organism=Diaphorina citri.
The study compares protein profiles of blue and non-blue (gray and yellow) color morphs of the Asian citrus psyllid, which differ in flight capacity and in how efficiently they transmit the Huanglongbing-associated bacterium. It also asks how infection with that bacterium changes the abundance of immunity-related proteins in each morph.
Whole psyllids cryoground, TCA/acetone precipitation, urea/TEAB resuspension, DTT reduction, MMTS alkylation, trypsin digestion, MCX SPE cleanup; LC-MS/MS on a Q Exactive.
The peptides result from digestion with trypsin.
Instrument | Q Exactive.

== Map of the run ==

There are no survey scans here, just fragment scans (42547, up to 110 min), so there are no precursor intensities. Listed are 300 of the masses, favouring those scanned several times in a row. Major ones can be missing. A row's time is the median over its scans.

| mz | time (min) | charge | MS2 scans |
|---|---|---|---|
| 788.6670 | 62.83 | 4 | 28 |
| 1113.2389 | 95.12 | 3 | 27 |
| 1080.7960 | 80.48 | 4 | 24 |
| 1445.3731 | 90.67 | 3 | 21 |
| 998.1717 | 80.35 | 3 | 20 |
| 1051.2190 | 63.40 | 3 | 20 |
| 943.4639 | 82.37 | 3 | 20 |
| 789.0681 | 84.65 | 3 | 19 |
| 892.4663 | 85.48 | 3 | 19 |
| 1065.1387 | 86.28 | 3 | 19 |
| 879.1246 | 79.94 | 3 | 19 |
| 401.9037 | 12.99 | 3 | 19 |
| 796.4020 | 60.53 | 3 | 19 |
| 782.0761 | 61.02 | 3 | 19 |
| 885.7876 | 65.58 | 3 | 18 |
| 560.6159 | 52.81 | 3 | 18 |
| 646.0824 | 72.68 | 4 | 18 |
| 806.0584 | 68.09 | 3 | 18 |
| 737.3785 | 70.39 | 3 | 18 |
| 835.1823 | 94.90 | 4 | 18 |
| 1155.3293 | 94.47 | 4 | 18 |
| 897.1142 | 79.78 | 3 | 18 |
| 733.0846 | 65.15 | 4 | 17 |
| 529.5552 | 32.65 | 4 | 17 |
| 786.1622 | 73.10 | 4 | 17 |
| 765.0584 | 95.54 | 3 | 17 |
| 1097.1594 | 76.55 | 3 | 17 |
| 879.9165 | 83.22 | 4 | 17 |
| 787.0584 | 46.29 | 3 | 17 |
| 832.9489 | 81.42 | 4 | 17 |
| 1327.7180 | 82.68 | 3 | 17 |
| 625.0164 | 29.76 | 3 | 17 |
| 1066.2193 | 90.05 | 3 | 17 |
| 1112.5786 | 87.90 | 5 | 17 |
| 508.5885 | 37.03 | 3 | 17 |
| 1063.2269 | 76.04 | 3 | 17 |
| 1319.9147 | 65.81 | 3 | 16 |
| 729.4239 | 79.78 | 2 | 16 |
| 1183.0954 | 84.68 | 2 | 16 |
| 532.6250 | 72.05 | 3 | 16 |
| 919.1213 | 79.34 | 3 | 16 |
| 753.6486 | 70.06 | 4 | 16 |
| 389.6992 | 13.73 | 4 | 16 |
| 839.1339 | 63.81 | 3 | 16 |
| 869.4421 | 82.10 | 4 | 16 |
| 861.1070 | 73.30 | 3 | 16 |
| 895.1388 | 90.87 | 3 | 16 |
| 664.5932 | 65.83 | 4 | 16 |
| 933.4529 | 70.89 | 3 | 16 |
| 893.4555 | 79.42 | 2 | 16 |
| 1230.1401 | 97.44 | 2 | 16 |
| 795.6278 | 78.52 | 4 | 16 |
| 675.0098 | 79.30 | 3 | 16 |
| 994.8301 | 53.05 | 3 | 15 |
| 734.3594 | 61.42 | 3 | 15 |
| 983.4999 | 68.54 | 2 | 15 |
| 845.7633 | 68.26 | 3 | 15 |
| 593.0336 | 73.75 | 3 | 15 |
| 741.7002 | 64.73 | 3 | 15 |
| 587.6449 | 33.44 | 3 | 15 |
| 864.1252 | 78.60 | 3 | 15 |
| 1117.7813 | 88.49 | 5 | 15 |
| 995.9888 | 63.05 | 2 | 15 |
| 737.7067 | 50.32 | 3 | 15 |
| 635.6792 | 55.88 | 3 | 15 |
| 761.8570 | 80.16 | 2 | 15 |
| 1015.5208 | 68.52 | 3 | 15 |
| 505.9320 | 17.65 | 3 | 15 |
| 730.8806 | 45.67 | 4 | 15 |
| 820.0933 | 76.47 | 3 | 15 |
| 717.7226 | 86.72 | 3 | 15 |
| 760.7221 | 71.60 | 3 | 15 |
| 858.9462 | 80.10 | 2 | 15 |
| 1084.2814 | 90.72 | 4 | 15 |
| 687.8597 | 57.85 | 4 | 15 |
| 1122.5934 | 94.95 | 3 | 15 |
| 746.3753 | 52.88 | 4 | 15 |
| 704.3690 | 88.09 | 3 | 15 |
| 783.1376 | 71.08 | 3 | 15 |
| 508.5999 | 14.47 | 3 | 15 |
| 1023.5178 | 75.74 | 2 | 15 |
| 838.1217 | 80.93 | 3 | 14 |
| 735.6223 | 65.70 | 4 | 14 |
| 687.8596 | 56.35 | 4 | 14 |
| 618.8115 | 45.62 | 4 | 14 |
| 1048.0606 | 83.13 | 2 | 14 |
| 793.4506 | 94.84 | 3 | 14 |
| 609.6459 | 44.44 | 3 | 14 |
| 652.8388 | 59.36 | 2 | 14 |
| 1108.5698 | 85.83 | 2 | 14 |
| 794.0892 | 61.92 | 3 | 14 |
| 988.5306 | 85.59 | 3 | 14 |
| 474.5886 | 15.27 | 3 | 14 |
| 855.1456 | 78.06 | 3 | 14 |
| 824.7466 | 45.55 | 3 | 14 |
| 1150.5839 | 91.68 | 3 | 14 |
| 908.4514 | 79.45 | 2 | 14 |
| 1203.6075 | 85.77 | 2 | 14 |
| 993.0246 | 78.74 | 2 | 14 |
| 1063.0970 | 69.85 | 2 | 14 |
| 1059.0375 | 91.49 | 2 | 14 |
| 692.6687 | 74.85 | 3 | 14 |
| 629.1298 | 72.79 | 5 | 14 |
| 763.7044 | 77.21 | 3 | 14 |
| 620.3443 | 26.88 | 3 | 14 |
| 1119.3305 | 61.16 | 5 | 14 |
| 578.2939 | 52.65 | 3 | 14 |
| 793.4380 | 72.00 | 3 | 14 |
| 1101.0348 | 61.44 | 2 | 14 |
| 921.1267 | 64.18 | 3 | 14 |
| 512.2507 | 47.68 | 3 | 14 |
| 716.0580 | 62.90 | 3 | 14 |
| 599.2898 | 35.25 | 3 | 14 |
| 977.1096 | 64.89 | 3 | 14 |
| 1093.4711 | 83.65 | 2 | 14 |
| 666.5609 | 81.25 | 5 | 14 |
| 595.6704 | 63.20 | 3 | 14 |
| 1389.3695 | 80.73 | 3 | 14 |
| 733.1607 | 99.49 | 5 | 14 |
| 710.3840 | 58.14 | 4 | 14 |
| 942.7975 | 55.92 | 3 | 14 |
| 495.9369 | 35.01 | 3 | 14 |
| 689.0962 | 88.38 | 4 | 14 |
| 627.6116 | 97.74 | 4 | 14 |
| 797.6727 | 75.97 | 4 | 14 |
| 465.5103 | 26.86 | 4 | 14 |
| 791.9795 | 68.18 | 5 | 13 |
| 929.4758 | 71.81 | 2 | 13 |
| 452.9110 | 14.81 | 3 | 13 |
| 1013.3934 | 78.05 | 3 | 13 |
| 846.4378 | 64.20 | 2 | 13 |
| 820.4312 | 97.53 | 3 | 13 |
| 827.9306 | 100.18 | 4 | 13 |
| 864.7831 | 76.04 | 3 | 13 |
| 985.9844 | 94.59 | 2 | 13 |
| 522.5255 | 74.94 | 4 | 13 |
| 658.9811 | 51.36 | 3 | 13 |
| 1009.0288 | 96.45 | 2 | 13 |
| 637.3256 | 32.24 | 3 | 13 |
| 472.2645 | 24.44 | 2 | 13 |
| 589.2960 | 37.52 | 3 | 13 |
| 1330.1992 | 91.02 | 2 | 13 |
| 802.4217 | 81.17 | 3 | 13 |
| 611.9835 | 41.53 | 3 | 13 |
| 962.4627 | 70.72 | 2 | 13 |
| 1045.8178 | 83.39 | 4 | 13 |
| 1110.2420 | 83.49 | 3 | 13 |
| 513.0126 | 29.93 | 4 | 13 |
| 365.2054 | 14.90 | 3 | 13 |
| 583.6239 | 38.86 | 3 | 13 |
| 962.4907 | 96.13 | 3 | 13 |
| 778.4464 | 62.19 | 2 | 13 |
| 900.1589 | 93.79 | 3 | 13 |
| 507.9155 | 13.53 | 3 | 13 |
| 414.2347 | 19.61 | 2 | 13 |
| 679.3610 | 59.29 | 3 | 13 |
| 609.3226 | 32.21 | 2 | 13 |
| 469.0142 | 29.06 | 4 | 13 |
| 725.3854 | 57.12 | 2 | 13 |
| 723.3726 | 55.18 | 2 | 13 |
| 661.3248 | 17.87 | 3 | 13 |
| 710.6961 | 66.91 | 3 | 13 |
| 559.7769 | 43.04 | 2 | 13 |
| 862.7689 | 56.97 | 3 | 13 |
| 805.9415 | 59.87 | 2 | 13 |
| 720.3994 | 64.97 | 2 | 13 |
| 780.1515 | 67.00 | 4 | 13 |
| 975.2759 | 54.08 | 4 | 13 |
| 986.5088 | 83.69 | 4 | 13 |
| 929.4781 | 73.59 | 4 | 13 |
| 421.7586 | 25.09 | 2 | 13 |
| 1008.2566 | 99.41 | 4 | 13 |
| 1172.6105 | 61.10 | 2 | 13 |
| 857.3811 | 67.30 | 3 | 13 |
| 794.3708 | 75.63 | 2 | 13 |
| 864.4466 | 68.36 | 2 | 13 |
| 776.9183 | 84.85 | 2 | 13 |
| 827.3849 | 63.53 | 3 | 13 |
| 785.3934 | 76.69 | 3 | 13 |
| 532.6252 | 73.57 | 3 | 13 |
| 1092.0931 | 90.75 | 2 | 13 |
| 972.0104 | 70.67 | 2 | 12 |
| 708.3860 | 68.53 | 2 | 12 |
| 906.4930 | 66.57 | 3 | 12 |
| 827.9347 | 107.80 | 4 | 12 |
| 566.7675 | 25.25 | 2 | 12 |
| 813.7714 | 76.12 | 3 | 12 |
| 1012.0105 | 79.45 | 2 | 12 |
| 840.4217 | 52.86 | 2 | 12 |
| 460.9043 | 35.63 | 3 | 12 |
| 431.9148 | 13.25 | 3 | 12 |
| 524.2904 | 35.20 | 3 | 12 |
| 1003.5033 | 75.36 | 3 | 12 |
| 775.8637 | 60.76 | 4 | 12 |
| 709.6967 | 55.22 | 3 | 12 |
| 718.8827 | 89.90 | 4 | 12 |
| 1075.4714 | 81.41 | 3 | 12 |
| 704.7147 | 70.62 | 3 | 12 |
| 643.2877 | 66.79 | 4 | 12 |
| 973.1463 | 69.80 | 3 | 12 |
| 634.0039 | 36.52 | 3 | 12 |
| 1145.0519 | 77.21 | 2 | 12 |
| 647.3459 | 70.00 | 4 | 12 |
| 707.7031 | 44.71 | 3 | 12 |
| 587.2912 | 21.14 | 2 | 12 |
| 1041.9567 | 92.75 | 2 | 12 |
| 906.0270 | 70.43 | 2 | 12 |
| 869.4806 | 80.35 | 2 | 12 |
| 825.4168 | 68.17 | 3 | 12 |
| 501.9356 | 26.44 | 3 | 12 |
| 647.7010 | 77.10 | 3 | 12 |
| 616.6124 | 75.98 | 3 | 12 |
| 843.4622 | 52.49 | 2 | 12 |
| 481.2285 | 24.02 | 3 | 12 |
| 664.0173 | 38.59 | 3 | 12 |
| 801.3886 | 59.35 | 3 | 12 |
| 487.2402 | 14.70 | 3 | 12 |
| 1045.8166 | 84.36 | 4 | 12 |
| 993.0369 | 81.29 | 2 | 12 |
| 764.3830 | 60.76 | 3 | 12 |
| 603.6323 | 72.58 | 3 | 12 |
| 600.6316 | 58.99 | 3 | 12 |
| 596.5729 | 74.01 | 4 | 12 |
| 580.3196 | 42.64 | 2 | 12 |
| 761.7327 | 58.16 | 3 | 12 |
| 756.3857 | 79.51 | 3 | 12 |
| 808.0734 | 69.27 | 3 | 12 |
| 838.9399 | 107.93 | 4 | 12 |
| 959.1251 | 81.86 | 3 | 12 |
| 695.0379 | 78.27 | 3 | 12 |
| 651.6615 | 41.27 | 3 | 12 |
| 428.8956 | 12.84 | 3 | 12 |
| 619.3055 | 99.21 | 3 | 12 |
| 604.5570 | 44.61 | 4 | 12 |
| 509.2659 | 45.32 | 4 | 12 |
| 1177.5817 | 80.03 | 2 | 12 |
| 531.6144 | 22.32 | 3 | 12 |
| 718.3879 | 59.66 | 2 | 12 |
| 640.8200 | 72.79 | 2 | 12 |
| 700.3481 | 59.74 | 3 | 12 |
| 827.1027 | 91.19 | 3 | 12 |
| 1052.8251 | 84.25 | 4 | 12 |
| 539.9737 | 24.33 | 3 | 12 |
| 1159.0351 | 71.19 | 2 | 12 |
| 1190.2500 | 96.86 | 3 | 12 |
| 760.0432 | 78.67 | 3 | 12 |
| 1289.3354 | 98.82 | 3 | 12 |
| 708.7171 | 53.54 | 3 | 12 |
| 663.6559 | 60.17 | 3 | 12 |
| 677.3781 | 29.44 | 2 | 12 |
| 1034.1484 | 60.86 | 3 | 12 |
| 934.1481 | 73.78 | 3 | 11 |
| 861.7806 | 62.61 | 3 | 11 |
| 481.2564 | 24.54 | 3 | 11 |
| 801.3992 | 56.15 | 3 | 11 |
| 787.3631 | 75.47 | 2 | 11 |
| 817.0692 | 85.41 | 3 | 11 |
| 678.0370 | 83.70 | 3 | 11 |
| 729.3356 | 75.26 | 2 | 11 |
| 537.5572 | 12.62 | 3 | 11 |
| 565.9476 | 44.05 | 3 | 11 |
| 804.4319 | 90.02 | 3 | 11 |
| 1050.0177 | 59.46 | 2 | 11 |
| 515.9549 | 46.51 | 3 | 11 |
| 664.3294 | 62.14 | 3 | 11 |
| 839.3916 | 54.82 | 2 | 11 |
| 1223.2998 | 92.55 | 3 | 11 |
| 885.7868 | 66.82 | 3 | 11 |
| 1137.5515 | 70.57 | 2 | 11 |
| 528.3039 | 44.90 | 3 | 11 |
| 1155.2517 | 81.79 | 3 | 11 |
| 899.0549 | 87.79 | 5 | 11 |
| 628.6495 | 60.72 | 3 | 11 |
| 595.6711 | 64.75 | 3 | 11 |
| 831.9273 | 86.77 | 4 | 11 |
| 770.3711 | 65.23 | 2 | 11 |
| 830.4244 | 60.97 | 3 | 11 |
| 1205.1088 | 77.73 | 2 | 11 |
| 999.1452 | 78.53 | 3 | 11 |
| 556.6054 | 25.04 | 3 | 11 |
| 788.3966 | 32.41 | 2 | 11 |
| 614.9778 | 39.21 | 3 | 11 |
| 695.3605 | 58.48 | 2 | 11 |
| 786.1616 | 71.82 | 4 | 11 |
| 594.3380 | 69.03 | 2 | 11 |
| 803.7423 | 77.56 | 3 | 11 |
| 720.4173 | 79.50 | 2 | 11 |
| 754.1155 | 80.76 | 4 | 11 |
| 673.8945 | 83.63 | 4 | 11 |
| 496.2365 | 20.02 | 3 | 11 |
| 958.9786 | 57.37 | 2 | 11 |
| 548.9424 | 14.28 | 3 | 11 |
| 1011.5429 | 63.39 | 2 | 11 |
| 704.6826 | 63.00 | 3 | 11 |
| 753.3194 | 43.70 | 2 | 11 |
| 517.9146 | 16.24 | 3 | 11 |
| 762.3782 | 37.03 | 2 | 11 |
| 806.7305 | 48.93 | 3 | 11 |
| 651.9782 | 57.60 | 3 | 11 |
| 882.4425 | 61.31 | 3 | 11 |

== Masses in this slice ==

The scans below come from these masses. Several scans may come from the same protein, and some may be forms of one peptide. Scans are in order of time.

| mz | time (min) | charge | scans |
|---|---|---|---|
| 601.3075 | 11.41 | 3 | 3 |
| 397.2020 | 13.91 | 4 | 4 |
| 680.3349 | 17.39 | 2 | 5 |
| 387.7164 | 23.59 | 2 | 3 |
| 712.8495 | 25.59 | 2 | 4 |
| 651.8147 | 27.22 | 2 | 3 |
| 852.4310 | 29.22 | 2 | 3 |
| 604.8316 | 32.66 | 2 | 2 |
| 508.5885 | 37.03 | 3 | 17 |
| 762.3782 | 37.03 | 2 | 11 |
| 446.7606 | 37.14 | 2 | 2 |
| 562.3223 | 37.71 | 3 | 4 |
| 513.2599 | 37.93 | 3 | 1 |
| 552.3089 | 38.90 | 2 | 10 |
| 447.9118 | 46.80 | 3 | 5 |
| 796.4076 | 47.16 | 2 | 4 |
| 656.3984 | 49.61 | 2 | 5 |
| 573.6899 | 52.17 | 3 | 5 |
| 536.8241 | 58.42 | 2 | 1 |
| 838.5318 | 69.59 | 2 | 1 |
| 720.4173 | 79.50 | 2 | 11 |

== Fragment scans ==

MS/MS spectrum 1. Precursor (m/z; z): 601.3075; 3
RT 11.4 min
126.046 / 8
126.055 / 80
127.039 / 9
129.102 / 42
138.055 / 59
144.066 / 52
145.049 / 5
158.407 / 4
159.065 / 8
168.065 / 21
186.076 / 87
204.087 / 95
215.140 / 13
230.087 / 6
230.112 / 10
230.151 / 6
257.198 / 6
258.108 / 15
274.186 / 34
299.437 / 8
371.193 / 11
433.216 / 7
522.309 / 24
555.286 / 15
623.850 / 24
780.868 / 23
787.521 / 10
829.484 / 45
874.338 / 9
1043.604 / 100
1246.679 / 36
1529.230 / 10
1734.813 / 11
Candidate sequences: no reliable match

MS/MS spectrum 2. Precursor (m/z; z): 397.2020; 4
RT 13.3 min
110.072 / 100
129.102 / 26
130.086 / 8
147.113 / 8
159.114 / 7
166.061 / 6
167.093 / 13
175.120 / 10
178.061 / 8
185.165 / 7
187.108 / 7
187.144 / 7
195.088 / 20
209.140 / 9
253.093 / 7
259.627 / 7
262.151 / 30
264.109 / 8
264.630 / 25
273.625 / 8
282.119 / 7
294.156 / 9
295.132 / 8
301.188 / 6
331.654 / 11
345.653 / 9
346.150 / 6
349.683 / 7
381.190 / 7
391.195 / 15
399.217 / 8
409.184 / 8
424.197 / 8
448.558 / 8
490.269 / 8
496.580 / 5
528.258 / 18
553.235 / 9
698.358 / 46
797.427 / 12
Candidate sequences: unassigned

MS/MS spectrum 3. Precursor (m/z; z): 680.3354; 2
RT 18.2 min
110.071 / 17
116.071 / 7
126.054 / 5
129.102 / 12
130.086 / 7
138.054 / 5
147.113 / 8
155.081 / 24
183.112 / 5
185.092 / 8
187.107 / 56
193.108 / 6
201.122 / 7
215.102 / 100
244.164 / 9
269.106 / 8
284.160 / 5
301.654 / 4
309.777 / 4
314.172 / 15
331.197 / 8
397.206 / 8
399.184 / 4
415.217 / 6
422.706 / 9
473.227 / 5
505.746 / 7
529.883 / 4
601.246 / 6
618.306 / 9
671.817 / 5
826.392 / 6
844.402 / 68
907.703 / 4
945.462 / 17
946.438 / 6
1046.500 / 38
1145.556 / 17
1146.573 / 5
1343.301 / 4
Candidate sequences:
* VDSDIDEITQPK 0.40
Source protein: Glutamic acid-rich protein-like (LOC103515028, A0A1S3DB04), if the peptide is right
Matched peaks: 129.10: y1-H2O; 130.09: y1-NH3; 147.11: y1; 187.11: a2; 215.10: b2; 244.16: y2; 671.82: precursor-NH3++; 1145.56: y10

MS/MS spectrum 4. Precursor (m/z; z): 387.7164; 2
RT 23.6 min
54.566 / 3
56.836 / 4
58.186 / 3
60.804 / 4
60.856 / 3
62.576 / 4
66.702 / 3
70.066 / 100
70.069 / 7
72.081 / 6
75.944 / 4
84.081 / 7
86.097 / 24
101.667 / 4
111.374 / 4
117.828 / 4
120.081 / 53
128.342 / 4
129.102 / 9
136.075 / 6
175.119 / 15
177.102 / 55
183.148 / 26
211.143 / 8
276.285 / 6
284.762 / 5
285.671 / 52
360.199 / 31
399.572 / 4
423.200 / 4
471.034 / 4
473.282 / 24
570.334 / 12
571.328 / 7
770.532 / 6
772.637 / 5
Candidate sequences:
* GFPLGQR 0.95
Source protein: Endocuticle structural glycoprotein SgAbd-2-like (LOC103514153, A0A1S3DGD9)
Matched peaks: 70.07: imm. P; 86.10: imm. L/I; 120.08: imm. F; 175.12: y1; 177.10: a2; 183.15: internal PL-CO; 211.14: internal PL; 285.67: y5++; 360.20: y3; 473.28: y4; 570.33: y5

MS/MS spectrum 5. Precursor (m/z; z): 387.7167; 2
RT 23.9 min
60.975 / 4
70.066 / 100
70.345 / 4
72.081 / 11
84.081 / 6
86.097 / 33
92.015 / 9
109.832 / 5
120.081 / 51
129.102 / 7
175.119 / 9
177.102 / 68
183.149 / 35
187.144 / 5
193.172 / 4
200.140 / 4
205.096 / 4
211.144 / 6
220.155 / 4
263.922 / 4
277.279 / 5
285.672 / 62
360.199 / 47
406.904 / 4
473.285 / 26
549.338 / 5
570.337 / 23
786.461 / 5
The same precursor as scan 4 and at about the same time. Recurring here: that scan's y1, y3, y4, y5 and y5++.
Candidate sequences:
* GFPLGQR 0.99
Source protein: Endocuticle structural glycoprotein SgAbd-2-like (LOC103514153, A0A1S3DGD9)
Matched peaks: 70.07: imm. P; 86.10: imm. L/I; 120.08: imm. F; 175.12: y1; 177.10: a2; 183.15: internal PL-CO; 205.10: b2; 211.14: internal PL; 285.67: y5++; 360.20: y3; 473.29: y4; 570.34: y5

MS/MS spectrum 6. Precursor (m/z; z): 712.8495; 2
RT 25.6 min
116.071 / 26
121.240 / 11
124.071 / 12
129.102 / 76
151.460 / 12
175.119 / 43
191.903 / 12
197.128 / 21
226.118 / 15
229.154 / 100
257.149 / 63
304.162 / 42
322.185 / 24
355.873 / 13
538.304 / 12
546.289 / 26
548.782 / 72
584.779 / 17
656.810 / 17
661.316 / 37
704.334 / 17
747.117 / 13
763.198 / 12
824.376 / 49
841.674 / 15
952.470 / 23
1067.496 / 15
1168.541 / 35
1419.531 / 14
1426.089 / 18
Candidate sequences: no peptide assigned

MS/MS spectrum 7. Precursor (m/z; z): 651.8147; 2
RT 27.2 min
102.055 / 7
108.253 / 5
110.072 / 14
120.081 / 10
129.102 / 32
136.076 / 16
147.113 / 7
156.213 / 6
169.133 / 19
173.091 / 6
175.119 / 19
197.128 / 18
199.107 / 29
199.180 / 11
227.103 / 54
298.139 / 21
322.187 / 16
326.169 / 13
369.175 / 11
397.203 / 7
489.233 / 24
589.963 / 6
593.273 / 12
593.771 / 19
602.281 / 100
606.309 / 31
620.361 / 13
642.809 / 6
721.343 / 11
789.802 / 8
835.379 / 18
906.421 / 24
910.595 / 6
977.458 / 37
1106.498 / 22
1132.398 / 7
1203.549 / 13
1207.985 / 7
Candidate sequences:
* VPEAANDHFFR 0.99
Source protein: Large ribosomal subunit protein eL6 (LOC103511780, A0A3Q0IY46)
Matched peaks: 102.06: imm. E; 110.07: imm. H; 120.08: imm. F; 169.13: a2; 175.12: y1; 197.13: b2; 199.11: internal PE-CO; 227.10: internal PE; 298.14: internal PEA; 322.19: y2; 326.17: b3; 369.18: internal PEAA; 397.20: b4; 489.23: y8++; 593.27: y10-H2O++; 593.77: y10-NH3++; 602.28: y10++; 606.31: y4; 642.81: precursor-H2O++; 721.34: y5; 835.38: y6; 906.42: y7; 977.46: y8; 1106.50: y9; 1203.55: y10

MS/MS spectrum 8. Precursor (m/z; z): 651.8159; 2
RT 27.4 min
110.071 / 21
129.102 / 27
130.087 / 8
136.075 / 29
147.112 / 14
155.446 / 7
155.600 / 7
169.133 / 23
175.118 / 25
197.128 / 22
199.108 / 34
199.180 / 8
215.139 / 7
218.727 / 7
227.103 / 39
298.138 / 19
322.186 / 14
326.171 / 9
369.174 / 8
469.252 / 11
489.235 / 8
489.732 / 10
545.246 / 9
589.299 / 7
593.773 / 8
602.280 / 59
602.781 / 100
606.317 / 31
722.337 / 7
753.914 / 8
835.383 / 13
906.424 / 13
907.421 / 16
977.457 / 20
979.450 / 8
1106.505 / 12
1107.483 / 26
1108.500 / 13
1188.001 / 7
The same precursor as scan 7 and at about the same time. Recurring here: that scan's y2, y4, y6, y7, y8, y8++, y9 and y10++.
Candidate sequences:
* VPEAANDHFFR 0.99
Source protein: Large ribosomal subunit protein eL6 (LOC103511780, A0A3Q0IY46)
Matched peaks: 110.07: imm. H; 169.13: a2; 175.12: y1; 197.13: b2; 199.11: internal PE-CO; 227.10: internal PE; 298.14: internal PEA; 322.19: y2; 326.17: b3; 369.17: internal PEAA; 469.25: y3; 489.24: y8++; 489.73: y8++ M+1; 545.25: y9-NH3++; 593.77: y10-NH3++; 602.28: y10++; 606.32: y4; 835.38: y6; 906.42: y7; 977.46: y8; 1106.51: y9

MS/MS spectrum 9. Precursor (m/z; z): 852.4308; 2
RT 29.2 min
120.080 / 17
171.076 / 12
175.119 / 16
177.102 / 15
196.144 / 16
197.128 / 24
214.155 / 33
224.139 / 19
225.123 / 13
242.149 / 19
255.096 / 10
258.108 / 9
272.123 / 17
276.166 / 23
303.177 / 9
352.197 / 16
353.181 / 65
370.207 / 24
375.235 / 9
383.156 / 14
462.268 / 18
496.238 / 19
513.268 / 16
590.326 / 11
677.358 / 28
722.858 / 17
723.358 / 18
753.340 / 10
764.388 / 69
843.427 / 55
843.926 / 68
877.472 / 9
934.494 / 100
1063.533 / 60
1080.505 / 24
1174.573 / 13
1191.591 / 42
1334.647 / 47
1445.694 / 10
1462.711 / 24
Candidate sequences: no peptide assigned

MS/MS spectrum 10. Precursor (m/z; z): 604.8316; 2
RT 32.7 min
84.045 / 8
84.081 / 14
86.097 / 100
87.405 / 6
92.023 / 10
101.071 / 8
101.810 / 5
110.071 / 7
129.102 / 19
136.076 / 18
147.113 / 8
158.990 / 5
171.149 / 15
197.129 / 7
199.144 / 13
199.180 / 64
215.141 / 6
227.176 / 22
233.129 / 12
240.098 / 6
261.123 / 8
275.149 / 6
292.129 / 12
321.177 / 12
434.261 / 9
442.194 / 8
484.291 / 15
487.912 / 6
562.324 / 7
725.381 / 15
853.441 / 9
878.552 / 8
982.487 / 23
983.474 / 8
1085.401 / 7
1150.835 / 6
Candidate sequences:
* LLEQYQLSSK 0.99
Source protein: Dihydrolipoamide acetyltransferase component of pyruvate dehydrogenase complex (LOC108251815, A0A1S3DSM7)
Matched peaks: 84.05: imm. E-H2O; 84.08: imm. K-NH3; 86.10: imm. L/I; 101.07: imm. Q; 129.10: y1-H2O; 136.08: imm. Y; 147.11: y1; 199.18: a2; 227.18: b2; 292.13: internal QY; 321.18: y3; 434.26: y4; 562.32: y5; 725.38: y6; 853.44: y7; 982.49: y8

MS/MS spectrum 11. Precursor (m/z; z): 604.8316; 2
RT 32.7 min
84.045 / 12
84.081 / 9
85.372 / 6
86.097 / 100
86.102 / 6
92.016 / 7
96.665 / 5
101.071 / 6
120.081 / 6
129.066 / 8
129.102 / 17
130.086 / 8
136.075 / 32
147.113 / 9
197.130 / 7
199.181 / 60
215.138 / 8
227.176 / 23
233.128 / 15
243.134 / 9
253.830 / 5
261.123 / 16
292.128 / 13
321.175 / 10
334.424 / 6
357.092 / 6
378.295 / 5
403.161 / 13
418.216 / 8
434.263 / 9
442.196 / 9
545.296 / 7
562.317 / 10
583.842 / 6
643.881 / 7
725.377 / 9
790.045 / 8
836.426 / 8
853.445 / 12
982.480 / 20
The same precursor as scan 10 and at about the same time. Shared peaks include scan 10's b2, y1, y3, y4, y5, y6, y7 and y8.
Candidate sequences:
* LLEQYQLSSK 0.99
Source protein: Dihydrolipoamide acetyltransferase component of pyruvate dehydrogenase complex (LOC108251815, A0A1S3DSM7)
Matched peaks: 84.05: imm. E-H2O; 84.08: imm. K-NH3; 86.10: imm. L/I; 101.07: imm. Q; 129.10: y1-H2O; 130.09: y1-NH3; 136.08: imm. Y; 147.11: y1; 199.18: a2; 215.14: internal LE-CO; 227.18: b2; 243.13: internal LE; 292.13: internal QY; 321.18: y3; 418.22: y7-H2O++; 434.26: y4; 545.30: y5-NH3; 562.32: y5; 725.38: y6; 836.43: y7-NH3; 853.45: y7; 982.48: y8

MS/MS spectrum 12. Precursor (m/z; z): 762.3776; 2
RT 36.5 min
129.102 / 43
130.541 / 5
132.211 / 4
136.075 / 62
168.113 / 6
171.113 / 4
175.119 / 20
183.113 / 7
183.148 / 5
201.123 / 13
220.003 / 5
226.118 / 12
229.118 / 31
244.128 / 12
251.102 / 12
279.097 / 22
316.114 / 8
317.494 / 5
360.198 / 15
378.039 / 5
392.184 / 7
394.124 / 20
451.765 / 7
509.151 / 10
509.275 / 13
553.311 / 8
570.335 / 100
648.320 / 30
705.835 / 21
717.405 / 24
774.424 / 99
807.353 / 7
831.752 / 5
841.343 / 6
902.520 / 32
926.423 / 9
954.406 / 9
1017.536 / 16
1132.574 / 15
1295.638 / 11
Compared with scan 5, the neutral mass is about 749.32 Da heavier. The peaks in common include scan 5's y1, y3 and y5.
Candidate sequences:
* IDYDDKGFPLGQR 0.99
Source protein: Endocuticle structural glycoprotein SgAbd-2-like (LOC103514153, A0A1S3DGD9)
Matched peaks: 136.08: imm. Y; 171.11: internal LG; 175.12: y1; 201.12: a2; 229.12: b2; 244.13: internal DK; 251.10: internal DY-CO; 279.10: internal DY; 360.20: y3; 392.18: b3; 394.12: internal DYD; 451.77: y8++; 509.15: internal DYDD; 509.28: y9++; 553.31: y5-NH3; 570.34: y5; 648.32: y11++; 705.84: y12++; 717.41: y6; 774.42: y7; 807.35: b7; 902.52: y8; 1017.54: y9; 1132.57: y10; 1295.64: y11

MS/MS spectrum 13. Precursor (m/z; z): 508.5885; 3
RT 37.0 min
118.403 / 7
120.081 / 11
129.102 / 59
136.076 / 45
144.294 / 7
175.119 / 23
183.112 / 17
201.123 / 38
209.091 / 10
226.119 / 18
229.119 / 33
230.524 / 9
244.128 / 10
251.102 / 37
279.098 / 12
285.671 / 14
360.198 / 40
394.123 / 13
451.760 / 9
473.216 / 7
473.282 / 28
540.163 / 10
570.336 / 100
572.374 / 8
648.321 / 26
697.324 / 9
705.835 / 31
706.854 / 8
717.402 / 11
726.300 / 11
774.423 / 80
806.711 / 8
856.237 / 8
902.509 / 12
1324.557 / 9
The same neutral mass as scan 12, at another charge. Recurring here: that scan's y3, y5, y6, y7, y8, y8++, y11++ and y12++.
Candidate sequences:
* IDYDDKGFPLGQR 0.99
Source protein: Endocuticle structural glycoprotein SgAbd-2-like (LOC103514153, A0A1S3DGD9)
Matched peaks: 120.08: imm. F; 136.08: imm. Y; 175.12: y1; 201.12: a2; 229.12: b2; 244.13: internal DK; 251.10: internal DY-CO; 279.10: internal DY; 285.67: y5++; 360.20: y3; 394.12: internal DYD; 451.76: y8++; 473.28: y4; 570.34: y5; 648.32: y11++; 697.32: y12-NH3++; 705.84: y12++; 717.40: y6; 774.42: y7; 902.51: y8

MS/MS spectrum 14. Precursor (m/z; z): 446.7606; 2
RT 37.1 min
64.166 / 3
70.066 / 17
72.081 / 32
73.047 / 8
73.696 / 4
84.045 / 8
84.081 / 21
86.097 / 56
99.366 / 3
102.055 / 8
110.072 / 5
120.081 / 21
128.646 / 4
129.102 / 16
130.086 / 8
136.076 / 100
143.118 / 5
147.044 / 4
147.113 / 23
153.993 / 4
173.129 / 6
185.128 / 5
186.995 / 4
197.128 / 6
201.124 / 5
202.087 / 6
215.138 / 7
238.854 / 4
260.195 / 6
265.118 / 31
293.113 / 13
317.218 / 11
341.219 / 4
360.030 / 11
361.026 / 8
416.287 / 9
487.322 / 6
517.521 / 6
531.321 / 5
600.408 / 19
Candidate sequences:
* YELAVGLK 0.99
Source protein: 60S ribosomal protein L36 (LOC103522388, A0A1S3DPA6)
Matched peaks: 72.08: imm. V; 84.05: imm. E-H2O; 84.08: imm. K-NH3; 86.10: imm. L/I; 102.06: imm. E; 129.10: y1-H2O; 130.09: y1-NH3; 136.08: imm. Y; 147.11: y1; 185.13: internal LA; 260.20: y2; 265.12: a2; 293.11: b2; 317.22: y3; 341.22: internal LAVG; 416.29: y4; 487.32: y5; 600.41: y6

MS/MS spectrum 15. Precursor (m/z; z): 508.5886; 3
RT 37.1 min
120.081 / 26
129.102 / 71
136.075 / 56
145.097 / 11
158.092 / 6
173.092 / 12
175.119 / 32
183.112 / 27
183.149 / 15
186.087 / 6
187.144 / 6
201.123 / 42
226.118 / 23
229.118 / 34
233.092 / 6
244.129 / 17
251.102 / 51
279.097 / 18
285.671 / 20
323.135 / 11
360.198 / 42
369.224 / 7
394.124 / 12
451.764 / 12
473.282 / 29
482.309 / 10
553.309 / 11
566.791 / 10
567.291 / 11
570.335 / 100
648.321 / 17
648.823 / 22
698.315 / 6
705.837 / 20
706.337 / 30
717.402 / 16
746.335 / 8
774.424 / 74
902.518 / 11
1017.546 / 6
Same precursor as scan 13 and at about the same time. Recurring here: scan 13's y5, y5++, y6, y7, y8, y8++, y11++ and y12++.
Candidate sequences:
* IDYDDKGFPLGQR 0.99
Source protein: Endocuticle structural glycoprotein SgAbd-2-like (LOC103514153, A0A1S3DGD9)
Matched peaks: 120.08: imm. F; 136.08: imm. Y; 158.09: y1-NH3; 175.12: y1; 186.09: internal GQ; 201.12: a2; 229.12: b2; 244.13: internal DK; 251.10: internal DY-CO; 279.10: internal DY; 285.67: y5++; 360.20: y3; 394.12: internal DYD; 451.76: y8++; 473.28: y4; 553.31: y5-NH3; 566.79: y10++; 567.29: y10++ M+1; 570.34: y5; 648.32: y11++; 648.82: y11++ M+1; 705.84: y12++; 706.34: y12++ M+1; 717.40: y6; 774.42: y7; 902.52: y8; 1017.55: y9

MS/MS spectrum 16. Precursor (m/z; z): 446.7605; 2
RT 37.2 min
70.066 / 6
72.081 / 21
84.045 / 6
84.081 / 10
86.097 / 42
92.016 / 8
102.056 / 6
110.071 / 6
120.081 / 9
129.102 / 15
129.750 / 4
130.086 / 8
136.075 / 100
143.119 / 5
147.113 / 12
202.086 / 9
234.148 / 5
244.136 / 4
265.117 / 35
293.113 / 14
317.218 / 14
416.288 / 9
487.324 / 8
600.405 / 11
The same precursor as scan 14 and at about the same time. Recurring here: scan 14's b2, y1, y3, y4, y5 and y6.
Candidate sequences:
* YELAVGLK 0.99
Source protein: 60S ribosomal protein L36 (LOC103522388, A0A1S3DPA6)
Matched peaks: 72.08: imm. V; 84.05: imm. E-H2O; 84.08: imm. K-NH3; 86.10: imm. L/I; 102.06: imm. E; 129.10: y1-H2O; 130.09: y1-NH3; 136.08: imm. Y; 147.11: y1; 265.12: a2; 293.11: b2; 317.22: y3; 416.29: y4; 487.32: y5; 600.41: y6

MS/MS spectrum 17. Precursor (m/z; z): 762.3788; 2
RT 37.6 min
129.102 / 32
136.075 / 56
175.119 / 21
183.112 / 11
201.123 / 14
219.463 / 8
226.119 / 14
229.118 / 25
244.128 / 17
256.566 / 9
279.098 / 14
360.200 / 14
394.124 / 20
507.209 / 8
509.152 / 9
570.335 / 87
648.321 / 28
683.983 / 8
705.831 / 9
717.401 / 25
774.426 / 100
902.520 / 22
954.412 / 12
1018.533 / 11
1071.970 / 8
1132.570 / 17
The same neutral mass as scan 13, in a different charge state. The peaks in common include scan 13's y1, y3, y5, y6, y7, y8, y11++ and y12++.
Candidate sequences:
* IDYDDKGFPLGQR 0.99
Source protein: Endocuticle structural glycoprotein SgAbd-2-like (LOC103514153, A0A1S3DGD9)
Matched peaks: 136.08: imm. Y; 175.12: y1; 201.12: a2; 229.12: b2; 244.13: internal DK; 279.10: internal DY; 360.20: y3; 394.12: internal DYD; 507.21: b4; 509.15: internal DYDD; 570.34: y5; 648.32: y11++; 705.83: y12++; 717.40: y6; 774.43: y7; 902.52: y8; 954.41: b8; 1132.57: y10

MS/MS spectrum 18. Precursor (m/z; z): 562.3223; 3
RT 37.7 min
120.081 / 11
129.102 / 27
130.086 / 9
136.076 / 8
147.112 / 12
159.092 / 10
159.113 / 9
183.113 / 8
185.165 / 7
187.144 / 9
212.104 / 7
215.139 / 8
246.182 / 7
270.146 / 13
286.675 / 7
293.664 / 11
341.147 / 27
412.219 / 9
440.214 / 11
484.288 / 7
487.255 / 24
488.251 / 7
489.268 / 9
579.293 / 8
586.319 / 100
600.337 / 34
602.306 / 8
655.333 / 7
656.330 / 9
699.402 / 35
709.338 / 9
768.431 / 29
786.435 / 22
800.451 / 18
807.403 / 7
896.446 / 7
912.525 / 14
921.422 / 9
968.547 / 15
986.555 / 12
Candidate sequences: unassigned

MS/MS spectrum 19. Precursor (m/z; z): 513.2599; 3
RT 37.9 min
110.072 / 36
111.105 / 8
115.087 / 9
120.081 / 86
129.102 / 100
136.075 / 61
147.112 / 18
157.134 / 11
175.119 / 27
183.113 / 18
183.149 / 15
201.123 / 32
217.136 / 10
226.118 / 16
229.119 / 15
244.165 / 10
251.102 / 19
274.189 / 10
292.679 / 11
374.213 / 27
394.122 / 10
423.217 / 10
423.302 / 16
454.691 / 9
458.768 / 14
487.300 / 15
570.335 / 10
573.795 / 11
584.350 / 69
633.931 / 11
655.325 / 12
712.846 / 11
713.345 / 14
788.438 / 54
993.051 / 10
Candidate sequences:
* IDYDDKGFPLGQR[Methyl] 0.40
Source protein: Endocuticle structural glycoprotein SgAbd-2-like (LOC103514153, A0A1S3DGD9), if the peptide is right
Matched peaks: 120.08: imm. F; 136.08: imm. Y; 201.12: a2; 229.12: b2; 292.68: y5++; 374.21: y3; 394.12: internal DYD; 458.77: y8++; 487.30: y4; 573.80: y10++; 584.35: y5; 655.33: y11++; 712.85: y12++; 713.35: y12++ M+1; 788.44: y7

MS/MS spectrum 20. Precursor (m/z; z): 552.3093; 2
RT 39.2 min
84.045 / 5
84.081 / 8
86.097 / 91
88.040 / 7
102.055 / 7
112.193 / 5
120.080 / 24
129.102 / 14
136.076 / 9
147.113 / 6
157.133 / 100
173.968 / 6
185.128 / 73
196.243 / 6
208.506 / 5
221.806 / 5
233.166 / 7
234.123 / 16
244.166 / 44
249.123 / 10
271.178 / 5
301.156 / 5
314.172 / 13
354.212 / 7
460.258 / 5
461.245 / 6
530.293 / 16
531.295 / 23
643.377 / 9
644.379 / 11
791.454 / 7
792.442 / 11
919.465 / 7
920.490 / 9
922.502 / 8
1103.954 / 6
Candidate sequences:
* ALEFLASQPK 0.99
Source protein: Endocuticle structural glycoprotein SgAbd-2-like (LOC103514153, A0A1S3DGD9)
Matched peaks: 84.05: imm. E-H2O; 84.08: imm. K-NH3; 86.10: imm. L/I; 102.06: imm. E; 120.08: imm. F; 129.10: y1-H2O; 147.11: y1; 157.13: a2; 185.13: b2; 244.17: y2; 314.17: b3; 354.21: y3-H2O; 461.25: b4; 530.29: y5; 643.38: y6

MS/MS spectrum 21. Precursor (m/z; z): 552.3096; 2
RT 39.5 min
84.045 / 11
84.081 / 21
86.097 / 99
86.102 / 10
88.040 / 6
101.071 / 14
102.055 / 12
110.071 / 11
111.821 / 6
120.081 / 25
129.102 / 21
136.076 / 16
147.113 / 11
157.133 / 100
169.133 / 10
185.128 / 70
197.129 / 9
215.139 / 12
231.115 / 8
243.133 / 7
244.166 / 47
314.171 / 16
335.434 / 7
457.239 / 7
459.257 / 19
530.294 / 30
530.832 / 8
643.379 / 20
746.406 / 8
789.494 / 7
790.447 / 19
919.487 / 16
Same precursor as scan 20 and at about the same time. Recurring here: scan 20's b2, b3, y1, y2, y5 and y6.
Candidate sequences:
* ALEFLASQPK 0.99
Source protein: Endocuticle structural glycoprotein SgAbd-2-like (LOC103514153, A0A1S3DGD9)
Matched peaks: 84.05: imm. E-H2O; 84.08: imm. K-NH3; 86.10: imm. L/I; 101.07: imm. Q; 102.06: imm. E; 120.08: imm. F; 129.10: y1-H2O; 147.11: y1; 157.13: a2; 185.13: b2; 215.14: internal LE-CO; 243.13: internal LE; 244.17: y2; 314.17: b3; 459.26: y4; 530.29: y5; 643.38: y6; 790.45: y7; 919.49: y8

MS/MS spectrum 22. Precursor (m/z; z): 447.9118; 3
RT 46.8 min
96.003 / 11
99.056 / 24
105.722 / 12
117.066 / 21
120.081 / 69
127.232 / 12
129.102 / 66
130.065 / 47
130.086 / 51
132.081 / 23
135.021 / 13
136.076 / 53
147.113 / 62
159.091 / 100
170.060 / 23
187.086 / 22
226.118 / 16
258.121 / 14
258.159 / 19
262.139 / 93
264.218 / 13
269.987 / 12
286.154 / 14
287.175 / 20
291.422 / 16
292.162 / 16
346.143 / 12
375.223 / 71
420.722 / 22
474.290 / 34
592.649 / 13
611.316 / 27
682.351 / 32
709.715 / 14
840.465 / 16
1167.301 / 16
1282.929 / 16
Candidate sequences:
* KNQSPQQRIDK 0.55
Source protein: Fatty acyl-CoA reductase (LOC103514699, A0A3Q0J982), if the peptide is right
Matched peaks: 129.10: y1-H2O; 130.09: y1-NH3; 147.11: y1; 226.12: b2-NH3; 262.14: y2; 375.22: y3

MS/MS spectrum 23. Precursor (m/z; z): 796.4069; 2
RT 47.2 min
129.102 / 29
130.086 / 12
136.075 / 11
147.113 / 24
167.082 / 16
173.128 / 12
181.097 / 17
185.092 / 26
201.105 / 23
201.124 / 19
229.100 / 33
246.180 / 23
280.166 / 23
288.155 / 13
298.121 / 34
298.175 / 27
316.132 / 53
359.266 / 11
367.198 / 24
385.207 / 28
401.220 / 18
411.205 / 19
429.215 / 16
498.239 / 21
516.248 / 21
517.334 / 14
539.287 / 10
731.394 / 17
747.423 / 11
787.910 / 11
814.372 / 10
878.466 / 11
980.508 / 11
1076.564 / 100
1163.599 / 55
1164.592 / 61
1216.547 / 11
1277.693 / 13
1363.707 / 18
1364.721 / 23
Candidate sequences:
* MPSLSPTMTEGTIVK 0.99
Source protein: Dihydrolipoamide acetyltransferase component of pyruvate dehydrogenase complex (LOC108251815, A0A1S3DSM7)
Matched peaks: 129.10: y1-H2O; 130.09: y1-NH3; 147.11: y1; 167.08: internal PS-H2O; 173.13: internal SL-CO; 185.09: internal PS; 201.11: a2; 201.12: internal SL; 229.10: b2; 246.18: y2; 280.17: internal PSL-H2O; 288.16: internal SLS; 298.12: b3-H2O; 298.18: internal PSL; 316.13: b3; 359.27: y3; 385.21: internal PSLS; 401.22: a4; 411.21: b4-H2O; 429.22: b4; 498.24: b5-H2O; 516.25: b5; 517.33: y5; 747.42: y7; 878.47: y8; 1076.56: y10; 1163.60: y11; 1164.59: y11 M+1; 1363.71: y13; 1364.72: y13 M+1

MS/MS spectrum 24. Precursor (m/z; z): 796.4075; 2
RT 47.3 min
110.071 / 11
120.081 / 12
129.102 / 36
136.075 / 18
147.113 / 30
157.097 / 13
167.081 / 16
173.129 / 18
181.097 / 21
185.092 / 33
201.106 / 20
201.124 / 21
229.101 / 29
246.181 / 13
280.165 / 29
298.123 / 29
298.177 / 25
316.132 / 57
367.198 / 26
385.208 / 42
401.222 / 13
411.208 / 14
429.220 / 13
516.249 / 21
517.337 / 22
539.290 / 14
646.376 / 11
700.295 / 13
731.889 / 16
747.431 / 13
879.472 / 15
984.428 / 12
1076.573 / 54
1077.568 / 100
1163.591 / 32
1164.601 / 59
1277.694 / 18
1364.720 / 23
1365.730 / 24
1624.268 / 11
The same precursor as scan 23 and at about the same time. Shared peaks include that scan's b4, b5, y1, y2, y5, y7, y10 and y11.
Candidate sequences:
* MPSLSPTMTEGTIVK 0.99
Source protein: Dihydrolipoamide acetyltransferase component of pyruvate dehydrogenase complex (LOC108251815, A0A1S3DSM7)
Matched peaks: 129.10: y1-H2O; 147.11: y1; 201.11: a2; 229.10: b2; 246.18: y2; 280.17: internal PSL-H2O; 298.12: b3-H2O; 298.18: internal PSL; 316.13: b3; 385.21: internal PSLS; 401.22: a4; 411.21: b4-H2O; 429.22: b4; 516.25: b5; 517.34: y5; 646.38: y6; 747.43: y7; 1076.57: y10; 1163.59: y11

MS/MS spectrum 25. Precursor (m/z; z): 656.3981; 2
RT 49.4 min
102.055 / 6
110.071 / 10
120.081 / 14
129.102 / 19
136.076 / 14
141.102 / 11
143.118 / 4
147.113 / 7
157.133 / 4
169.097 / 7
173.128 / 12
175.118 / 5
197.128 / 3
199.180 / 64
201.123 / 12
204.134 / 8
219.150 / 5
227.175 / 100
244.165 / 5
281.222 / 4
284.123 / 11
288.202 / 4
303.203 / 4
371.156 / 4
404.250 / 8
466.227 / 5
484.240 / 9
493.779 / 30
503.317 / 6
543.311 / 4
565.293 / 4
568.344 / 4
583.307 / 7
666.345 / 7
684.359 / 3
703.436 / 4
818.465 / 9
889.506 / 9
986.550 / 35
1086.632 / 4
Candidate sequences:
* ILVPADSLVTVGK 0.99
Source protein: Dihydrolipoamide acetyltransferase component of pyruvate dehydrogenase complex (LOC108251815, A0A1S3DSM7)
Matched peaks: 129.10: y1-H2O; 141.10: internal PA-CO; 147.11: y1; 169.10: internal PA; 173.13: internal SL-CO; 197.13: internal VP; 199.18: a2; 201.12: internal SL; 204.13: y2; 227.18: b2; 284.12: internal PAD; 303.20: y3; 371.16: internal PADS; 404.25: y4; 484.24: internal PADSL; 493.78: y10++; 503.32: y5; 543.31: y11++; 583.31: internal PADSLV; 703.44: y7; 818.47: y8; 889.51: y9; 986.55: y10

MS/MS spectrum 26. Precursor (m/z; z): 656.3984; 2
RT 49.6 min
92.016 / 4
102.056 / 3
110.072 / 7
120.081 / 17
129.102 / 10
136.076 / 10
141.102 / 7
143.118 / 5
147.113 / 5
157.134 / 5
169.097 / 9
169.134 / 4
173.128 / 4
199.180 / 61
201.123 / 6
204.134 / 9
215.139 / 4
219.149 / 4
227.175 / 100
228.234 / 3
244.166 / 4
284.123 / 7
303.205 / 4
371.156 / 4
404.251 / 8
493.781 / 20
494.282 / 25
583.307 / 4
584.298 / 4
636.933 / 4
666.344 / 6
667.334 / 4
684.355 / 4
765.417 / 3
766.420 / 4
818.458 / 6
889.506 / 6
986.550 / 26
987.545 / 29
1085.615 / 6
The same precursor as scan 25 and at about the same time. The peaks in common include that scan's y1, y2, y3, y4, y8, y9, y10 and y10++.
Candidate sequences:
* ILVPADSLVTVGK 0.99
Source protein: Dihydrolipoamide acetyltransferase component of pyruvate dehydrogenase complex (LOC108251815, A0A1S3DSM7)
Matched peaks: 129.10: y1-H2O; 141.10: internal PA-CO; 147.11: y1; 169.10: internal PA; 173.13: internal SL-CO; 199.18: a2; 201.12: internal SL; 204.13: y2; 227.18: b2; 284.12: internal PAD; 303.21: y3; 371.16: internal PADS; 404.25: y4; 493.78: y10++; 583.31: internal PADSLV; 818.46: y8; 889.51: y9; 986.55: y10; 987.55: y10 M+1; 1085.62: y11

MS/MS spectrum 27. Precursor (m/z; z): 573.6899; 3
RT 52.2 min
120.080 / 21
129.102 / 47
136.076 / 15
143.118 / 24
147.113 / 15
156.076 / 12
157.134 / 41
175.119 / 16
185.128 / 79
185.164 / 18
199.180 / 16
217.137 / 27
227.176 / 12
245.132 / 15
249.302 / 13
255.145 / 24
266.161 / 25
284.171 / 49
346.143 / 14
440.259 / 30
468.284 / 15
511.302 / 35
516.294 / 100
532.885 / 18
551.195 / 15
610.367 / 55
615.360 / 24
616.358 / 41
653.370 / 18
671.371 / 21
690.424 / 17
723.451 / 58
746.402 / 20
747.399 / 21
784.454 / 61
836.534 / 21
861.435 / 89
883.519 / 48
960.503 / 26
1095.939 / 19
Candidate sequences:
* SSLKPGTIVILVAGVHK 0.99
Source protein: Large ribosomal subunit protein eL6 (LOC103511780, A0A3Q0IY46)
Matched peaks: 129.10: y1-H2O; 147.11: y1; 266.16: y2-H2O; 284.17: y2; 440.26: y4; 468.28: internal PGTIV; 511.30: y5; 610.37: y6; 671.37: b7; 723.45: y7; 784.45: b8; 836.53: y8; 883.52: b9

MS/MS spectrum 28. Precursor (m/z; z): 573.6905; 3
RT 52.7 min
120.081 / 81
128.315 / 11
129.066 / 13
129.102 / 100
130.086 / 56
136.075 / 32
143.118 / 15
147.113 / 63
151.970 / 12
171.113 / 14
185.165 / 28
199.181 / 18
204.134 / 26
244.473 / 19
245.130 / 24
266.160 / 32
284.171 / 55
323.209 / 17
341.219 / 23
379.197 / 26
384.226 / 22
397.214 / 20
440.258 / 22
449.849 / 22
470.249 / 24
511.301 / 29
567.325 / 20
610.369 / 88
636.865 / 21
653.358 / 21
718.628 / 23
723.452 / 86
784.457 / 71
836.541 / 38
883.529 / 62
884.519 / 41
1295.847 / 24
Same precursor as scan 27. Recurring here: that scan's b9, y1, y2, y4, y5, y6, y7 and y8.
Candidate sequences:
* SSLKPGTIVILVAGVHK 0.99
Source protein: Large ribosomal subunit protein eL6 (LOC103511780, A0A3Q0IY46)
Matched peaks: 129.07: internal AG; 129.10: y1-H2O; 130.09: y1-NH3; 143.12: internal VA-CO; 147.11: y1; 171.11: internal VA; 266.16: y2-H2O; 284.17: y2; 341.22: internal LVAG; 384.23: b8-NH3++; 440.26: y4; 511.30: y5; 610.37: y6; 653.36: b7-H2O; 723.45: y7; 784.46: b8; 836.54: y8; 883.53: b9

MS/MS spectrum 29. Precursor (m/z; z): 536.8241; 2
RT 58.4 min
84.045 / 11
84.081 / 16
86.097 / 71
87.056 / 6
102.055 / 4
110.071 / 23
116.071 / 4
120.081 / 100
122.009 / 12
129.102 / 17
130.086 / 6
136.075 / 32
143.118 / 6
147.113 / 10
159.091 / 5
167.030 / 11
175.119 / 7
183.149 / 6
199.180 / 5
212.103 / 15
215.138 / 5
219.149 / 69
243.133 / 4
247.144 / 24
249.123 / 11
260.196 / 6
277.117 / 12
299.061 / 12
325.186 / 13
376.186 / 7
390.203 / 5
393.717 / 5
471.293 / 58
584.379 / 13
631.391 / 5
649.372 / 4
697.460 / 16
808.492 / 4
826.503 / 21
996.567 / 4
Candidate sequences:
* VFELLPNLK 0.99
Source protein: Acidic leucine-rich nuclear phosphoprotein 32 family member B (LOC103509131, A0A3Q0ISV6)
Matched peaks: 84.05: imm. E-H2O; 84.08: imm. K-NH3; 86.10: imm. L/I; 87.06: imm. N; 102.06: imm. E; 120.08: imm. F; 129.10: y1-H2O; 130.09: y1-NH3; 147.11: y1; 212.10: internal PN; 215.14: internal EL-CO; 219.15: a2; 243.13: internal EL; 247.14: b2; 249.12: internal FE-CO; 260.20: y2; 277.12: internal FE; 325.19: internal LPN; 376.19: b3; 390.20: internal FEL; 471.29: y4; 584.38: y5; 697.46: y6; 808.49: y7-H2O; 826.50: y7

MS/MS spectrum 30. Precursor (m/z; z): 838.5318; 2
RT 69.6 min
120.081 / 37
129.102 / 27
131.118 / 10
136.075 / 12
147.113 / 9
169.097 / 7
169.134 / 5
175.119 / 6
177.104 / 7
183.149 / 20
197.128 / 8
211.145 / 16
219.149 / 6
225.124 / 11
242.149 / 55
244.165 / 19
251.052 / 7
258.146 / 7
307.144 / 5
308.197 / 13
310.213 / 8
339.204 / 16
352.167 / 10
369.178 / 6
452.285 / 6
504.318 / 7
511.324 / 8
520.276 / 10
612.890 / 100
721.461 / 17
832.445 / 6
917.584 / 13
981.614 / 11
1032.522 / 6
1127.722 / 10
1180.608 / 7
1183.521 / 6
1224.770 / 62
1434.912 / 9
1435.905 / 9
Candidate sequences:
* LQPLPPLPVPLPVAPK 0.99
Source protein: Dihydrolipoamide acetyltransferase component of pyruvate dehydrogenase complex (LOC108251815, A0A1S3DSM7)
Matched peaks: 129.10: y1-H2O; 147.11: y1; 169.10: internal AP; 169.13: internal PV-CO; 183.15: internal PL-CO; 197.13: internal PV; 211.15: internal PL; 225.12: b2-NH3; 242.15: b2; 244.17: y2; 308.20: internal PLP; 310.21: internal LPV; 339.20: b3; 452.29: b4; 504.32: internal PPLPV; 511.32: y5; 612.89: y12++; 721.46: y7; 917.58: y9; 1127.72: y11; 1224.77: y12; 1434.91: y14; 1435.91: y14 M+1

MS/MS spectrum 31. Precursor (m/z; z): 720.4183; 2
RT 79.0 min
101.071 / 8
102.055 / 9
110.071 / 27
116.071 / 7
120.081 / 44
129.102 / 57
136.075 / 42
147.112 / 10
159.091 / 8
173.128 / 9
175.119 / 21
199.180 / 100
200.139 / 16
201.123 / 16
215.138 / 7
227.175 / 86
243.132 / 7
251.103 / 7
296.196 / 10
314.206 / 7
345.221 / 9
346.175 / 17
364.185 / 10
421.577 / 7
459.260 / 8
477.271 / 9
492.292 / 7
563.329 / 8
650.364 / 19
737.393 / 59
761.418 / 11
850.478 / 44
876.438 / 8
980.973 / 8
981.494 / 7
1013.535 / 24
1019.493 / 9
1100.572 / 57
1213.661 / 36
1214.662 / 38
Candidate sequences:
* ILLSYLSSAFGIR 0.99
Source protein: Large ribosomal subunit protein eL6 (LOC103511780, A0A3Q0IY46)
Matched peaks: 120.08: imm. F; 136.08: imm. Y; 173.13: internal LS-CO; 175.12: y1; 199.18: a2; 201.12: internal LS; 227.18: b2; 251.10: internal SY; 296.20: internal LLS-H2O; 314.21: internal LLS; 345.22: y3; 346.18: internal LSY-H2O; 364.19: internal LSY; 477.27: internal LLSY; 492.29: y4; 563.33: y5; 650.36: y6; 737.39: y7; 850.48: y8; 1013.54: y9; 1100.57: y10; 1213.66: y11; 1214.66: y11 M+1

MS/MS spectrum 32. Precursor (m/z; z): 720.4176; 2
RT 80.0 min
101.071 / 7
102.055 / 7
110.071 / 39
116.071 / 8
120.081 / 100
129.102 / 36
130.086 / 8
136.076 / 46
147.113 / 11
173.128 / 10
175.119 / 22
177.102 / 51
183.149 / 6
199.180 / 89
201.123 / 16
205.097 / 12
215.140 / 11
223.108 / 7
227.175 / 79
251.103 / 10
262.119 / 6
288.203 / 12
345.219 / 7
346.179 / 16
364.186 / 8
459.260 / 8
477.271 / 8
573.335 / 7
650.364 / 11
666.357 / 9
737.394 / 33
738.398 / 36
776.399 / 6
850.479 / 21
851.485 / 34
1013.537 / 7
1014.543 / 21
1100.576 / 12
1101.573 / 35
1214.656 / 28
The same precursor as scan 31. Shared peaks include that scan's b2, y1, y6, y7, y8, y9 and y10.
Candidate sequences:
* ILLSYLSSAFGIR 0.99
Source protein: Large ribosomal subunit protein eL6 (LOC103511780, A0A3Q0IY46)
Matched peaks: 120.08: imm. F; 136.08: imm. Y; 173.13: internal LS-CO; 175.12: y1; 177.10: internal FG-CO; 199.18: a2; 201.12: internal LS; 205.10: internal FG; 223.11: internal SY-CO; 227.18: b2; 251.10: internal SY; 288.20: y2; 364.19: internal LSY; 477.27: internal LLSY; 650.36: y6; 737.39: y7; 850.48: y8; 1013.54: y9; 1100.58: y10

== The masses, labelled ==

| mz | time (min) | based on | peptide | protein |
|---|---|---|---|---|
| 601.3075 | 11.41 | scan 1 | unassigned | - |
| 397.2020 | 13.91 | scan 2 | unassigned | - |
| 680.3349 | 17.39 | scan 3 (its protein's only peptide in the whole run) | VDSDIDEITQPK (only a guess) | Glutamic acid-rich protein-like (A0A1S3DB04), if the peptide is right (rests on one peptide) |
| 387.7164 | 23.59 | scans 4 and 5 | GFPLGQR | Endocuticle structural glycoprotein SgAbd-2-like (A0A1S3DGD9) |
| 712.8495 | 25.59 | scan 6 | unassigned | - |
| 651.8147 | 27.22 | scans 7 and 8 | VPEAANDHFFR | Large ribosomal subunit protein eL6 (A0A3Q0IY46) |
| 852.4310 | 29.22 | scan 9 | unassigned | - |
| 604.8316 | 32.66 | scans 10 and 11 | LLEQYQLSSK | Dihydrolipoamide acetyltransferase component of pyruvate dehydrogenase complex (A0A1S3DSM7) |
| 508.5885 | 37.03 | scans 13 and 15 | IDYDDKGFPLGQR | Endocuticle structural glycoprotein SgAbd-2-like (A0A1S3DGD9) |
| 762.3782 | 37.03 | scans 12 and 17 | IDYDDKGFPLGQR | Endocuticle structural glycoprotein SgAbd-2-like (A0A1S3DGD9) |
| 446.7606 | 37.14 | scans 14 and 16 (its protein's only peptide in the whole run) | YELAVGLK | 60S ribosomal protein L36 (A0A1S3DPA6) (rests on one peptide) |
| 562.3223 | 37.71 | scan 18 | unassigned | - |
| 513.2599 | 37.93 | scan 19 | IDYDDKGFPLGQR[Methyl] (only a guess) | Endocuticle structural glycoprotein SgAbd-2-like (A0A1S3DGD9), if the peptide is right |
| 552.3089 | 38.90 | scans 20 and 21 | ALEFLASQPK | Endocuticle structural glycoprotein SgAbd-2-like (A0A1S3DGD9) |
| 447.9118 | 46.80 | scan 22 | KNQSPQQRIDK (uncertain) | Fatty acyl-CoA reductase (A0A3Q0J982), if the peptide is right |
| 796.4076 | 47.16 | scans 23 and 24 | MPSLSPTMTEGTIVK | Dihydrolipoamide acetyltransferase component of pyruvate dehydrogenase complex (A0A1S3DSM7) |
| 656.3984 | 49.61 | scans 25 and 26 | ILVPADSLVTVGK | Dihydrolipoamide acetyltransferase component of pyruvate dehydrogenase complex (A0A1S3DSM7) |
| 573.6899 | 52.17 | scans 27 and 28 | SSLKPGTIVILVAGVHK | Large ribosomal subunit protein eL6 (A0A3Q0IY46) |
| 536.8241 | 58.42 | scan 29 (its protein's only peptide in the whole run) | VFELLPNLK | Acidic leucine-rich nuclear phosphoprotein 32 family member B (A0A3Q0ISV6) (rests on one peptide) |
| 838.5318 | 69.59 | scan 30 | LQPLPPLPVPLPVAPK | Dihydrolipoamide acetyltransferase component of pyruvate dehydrogenase complex (A0A1S3DSM7) |
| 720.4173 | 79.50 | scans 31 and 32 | ILLSYLSSAFGIR | Large ribosomal subunit protein eL6 (A0A3Q0IY46) |

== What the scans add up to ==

- Scans 4, 5, 12, 13, 15, 17, 20 and 21: 3 peptides of Endocuticle structural glycoprotein SgAbd-2-like (LOC103514153, A0A1S3DGD9). These scans cover residues 122-144 of its 146 residues. Scan 19 may belong here too.
- Scans 7, 8, 27, 28, 31 and 32: 3 peptides of Large ribosomal subunit protein eL6 (LOC103511780, A0A3Q0IY46). These scans cover residues 77-93, 143-153 and 208-220 of its 230 residues.
- Scans 10, 11, 23, 24, 25, 26 and 30: 4 peptides of Dihydrolipoamide acetyltransferase component of pyruvate dehydrogenase complex (LOC108251815, A0A1S3DSM7). These scans cover residues 48-62, 330-342, 402-411 and 436-451 of its 620 residues.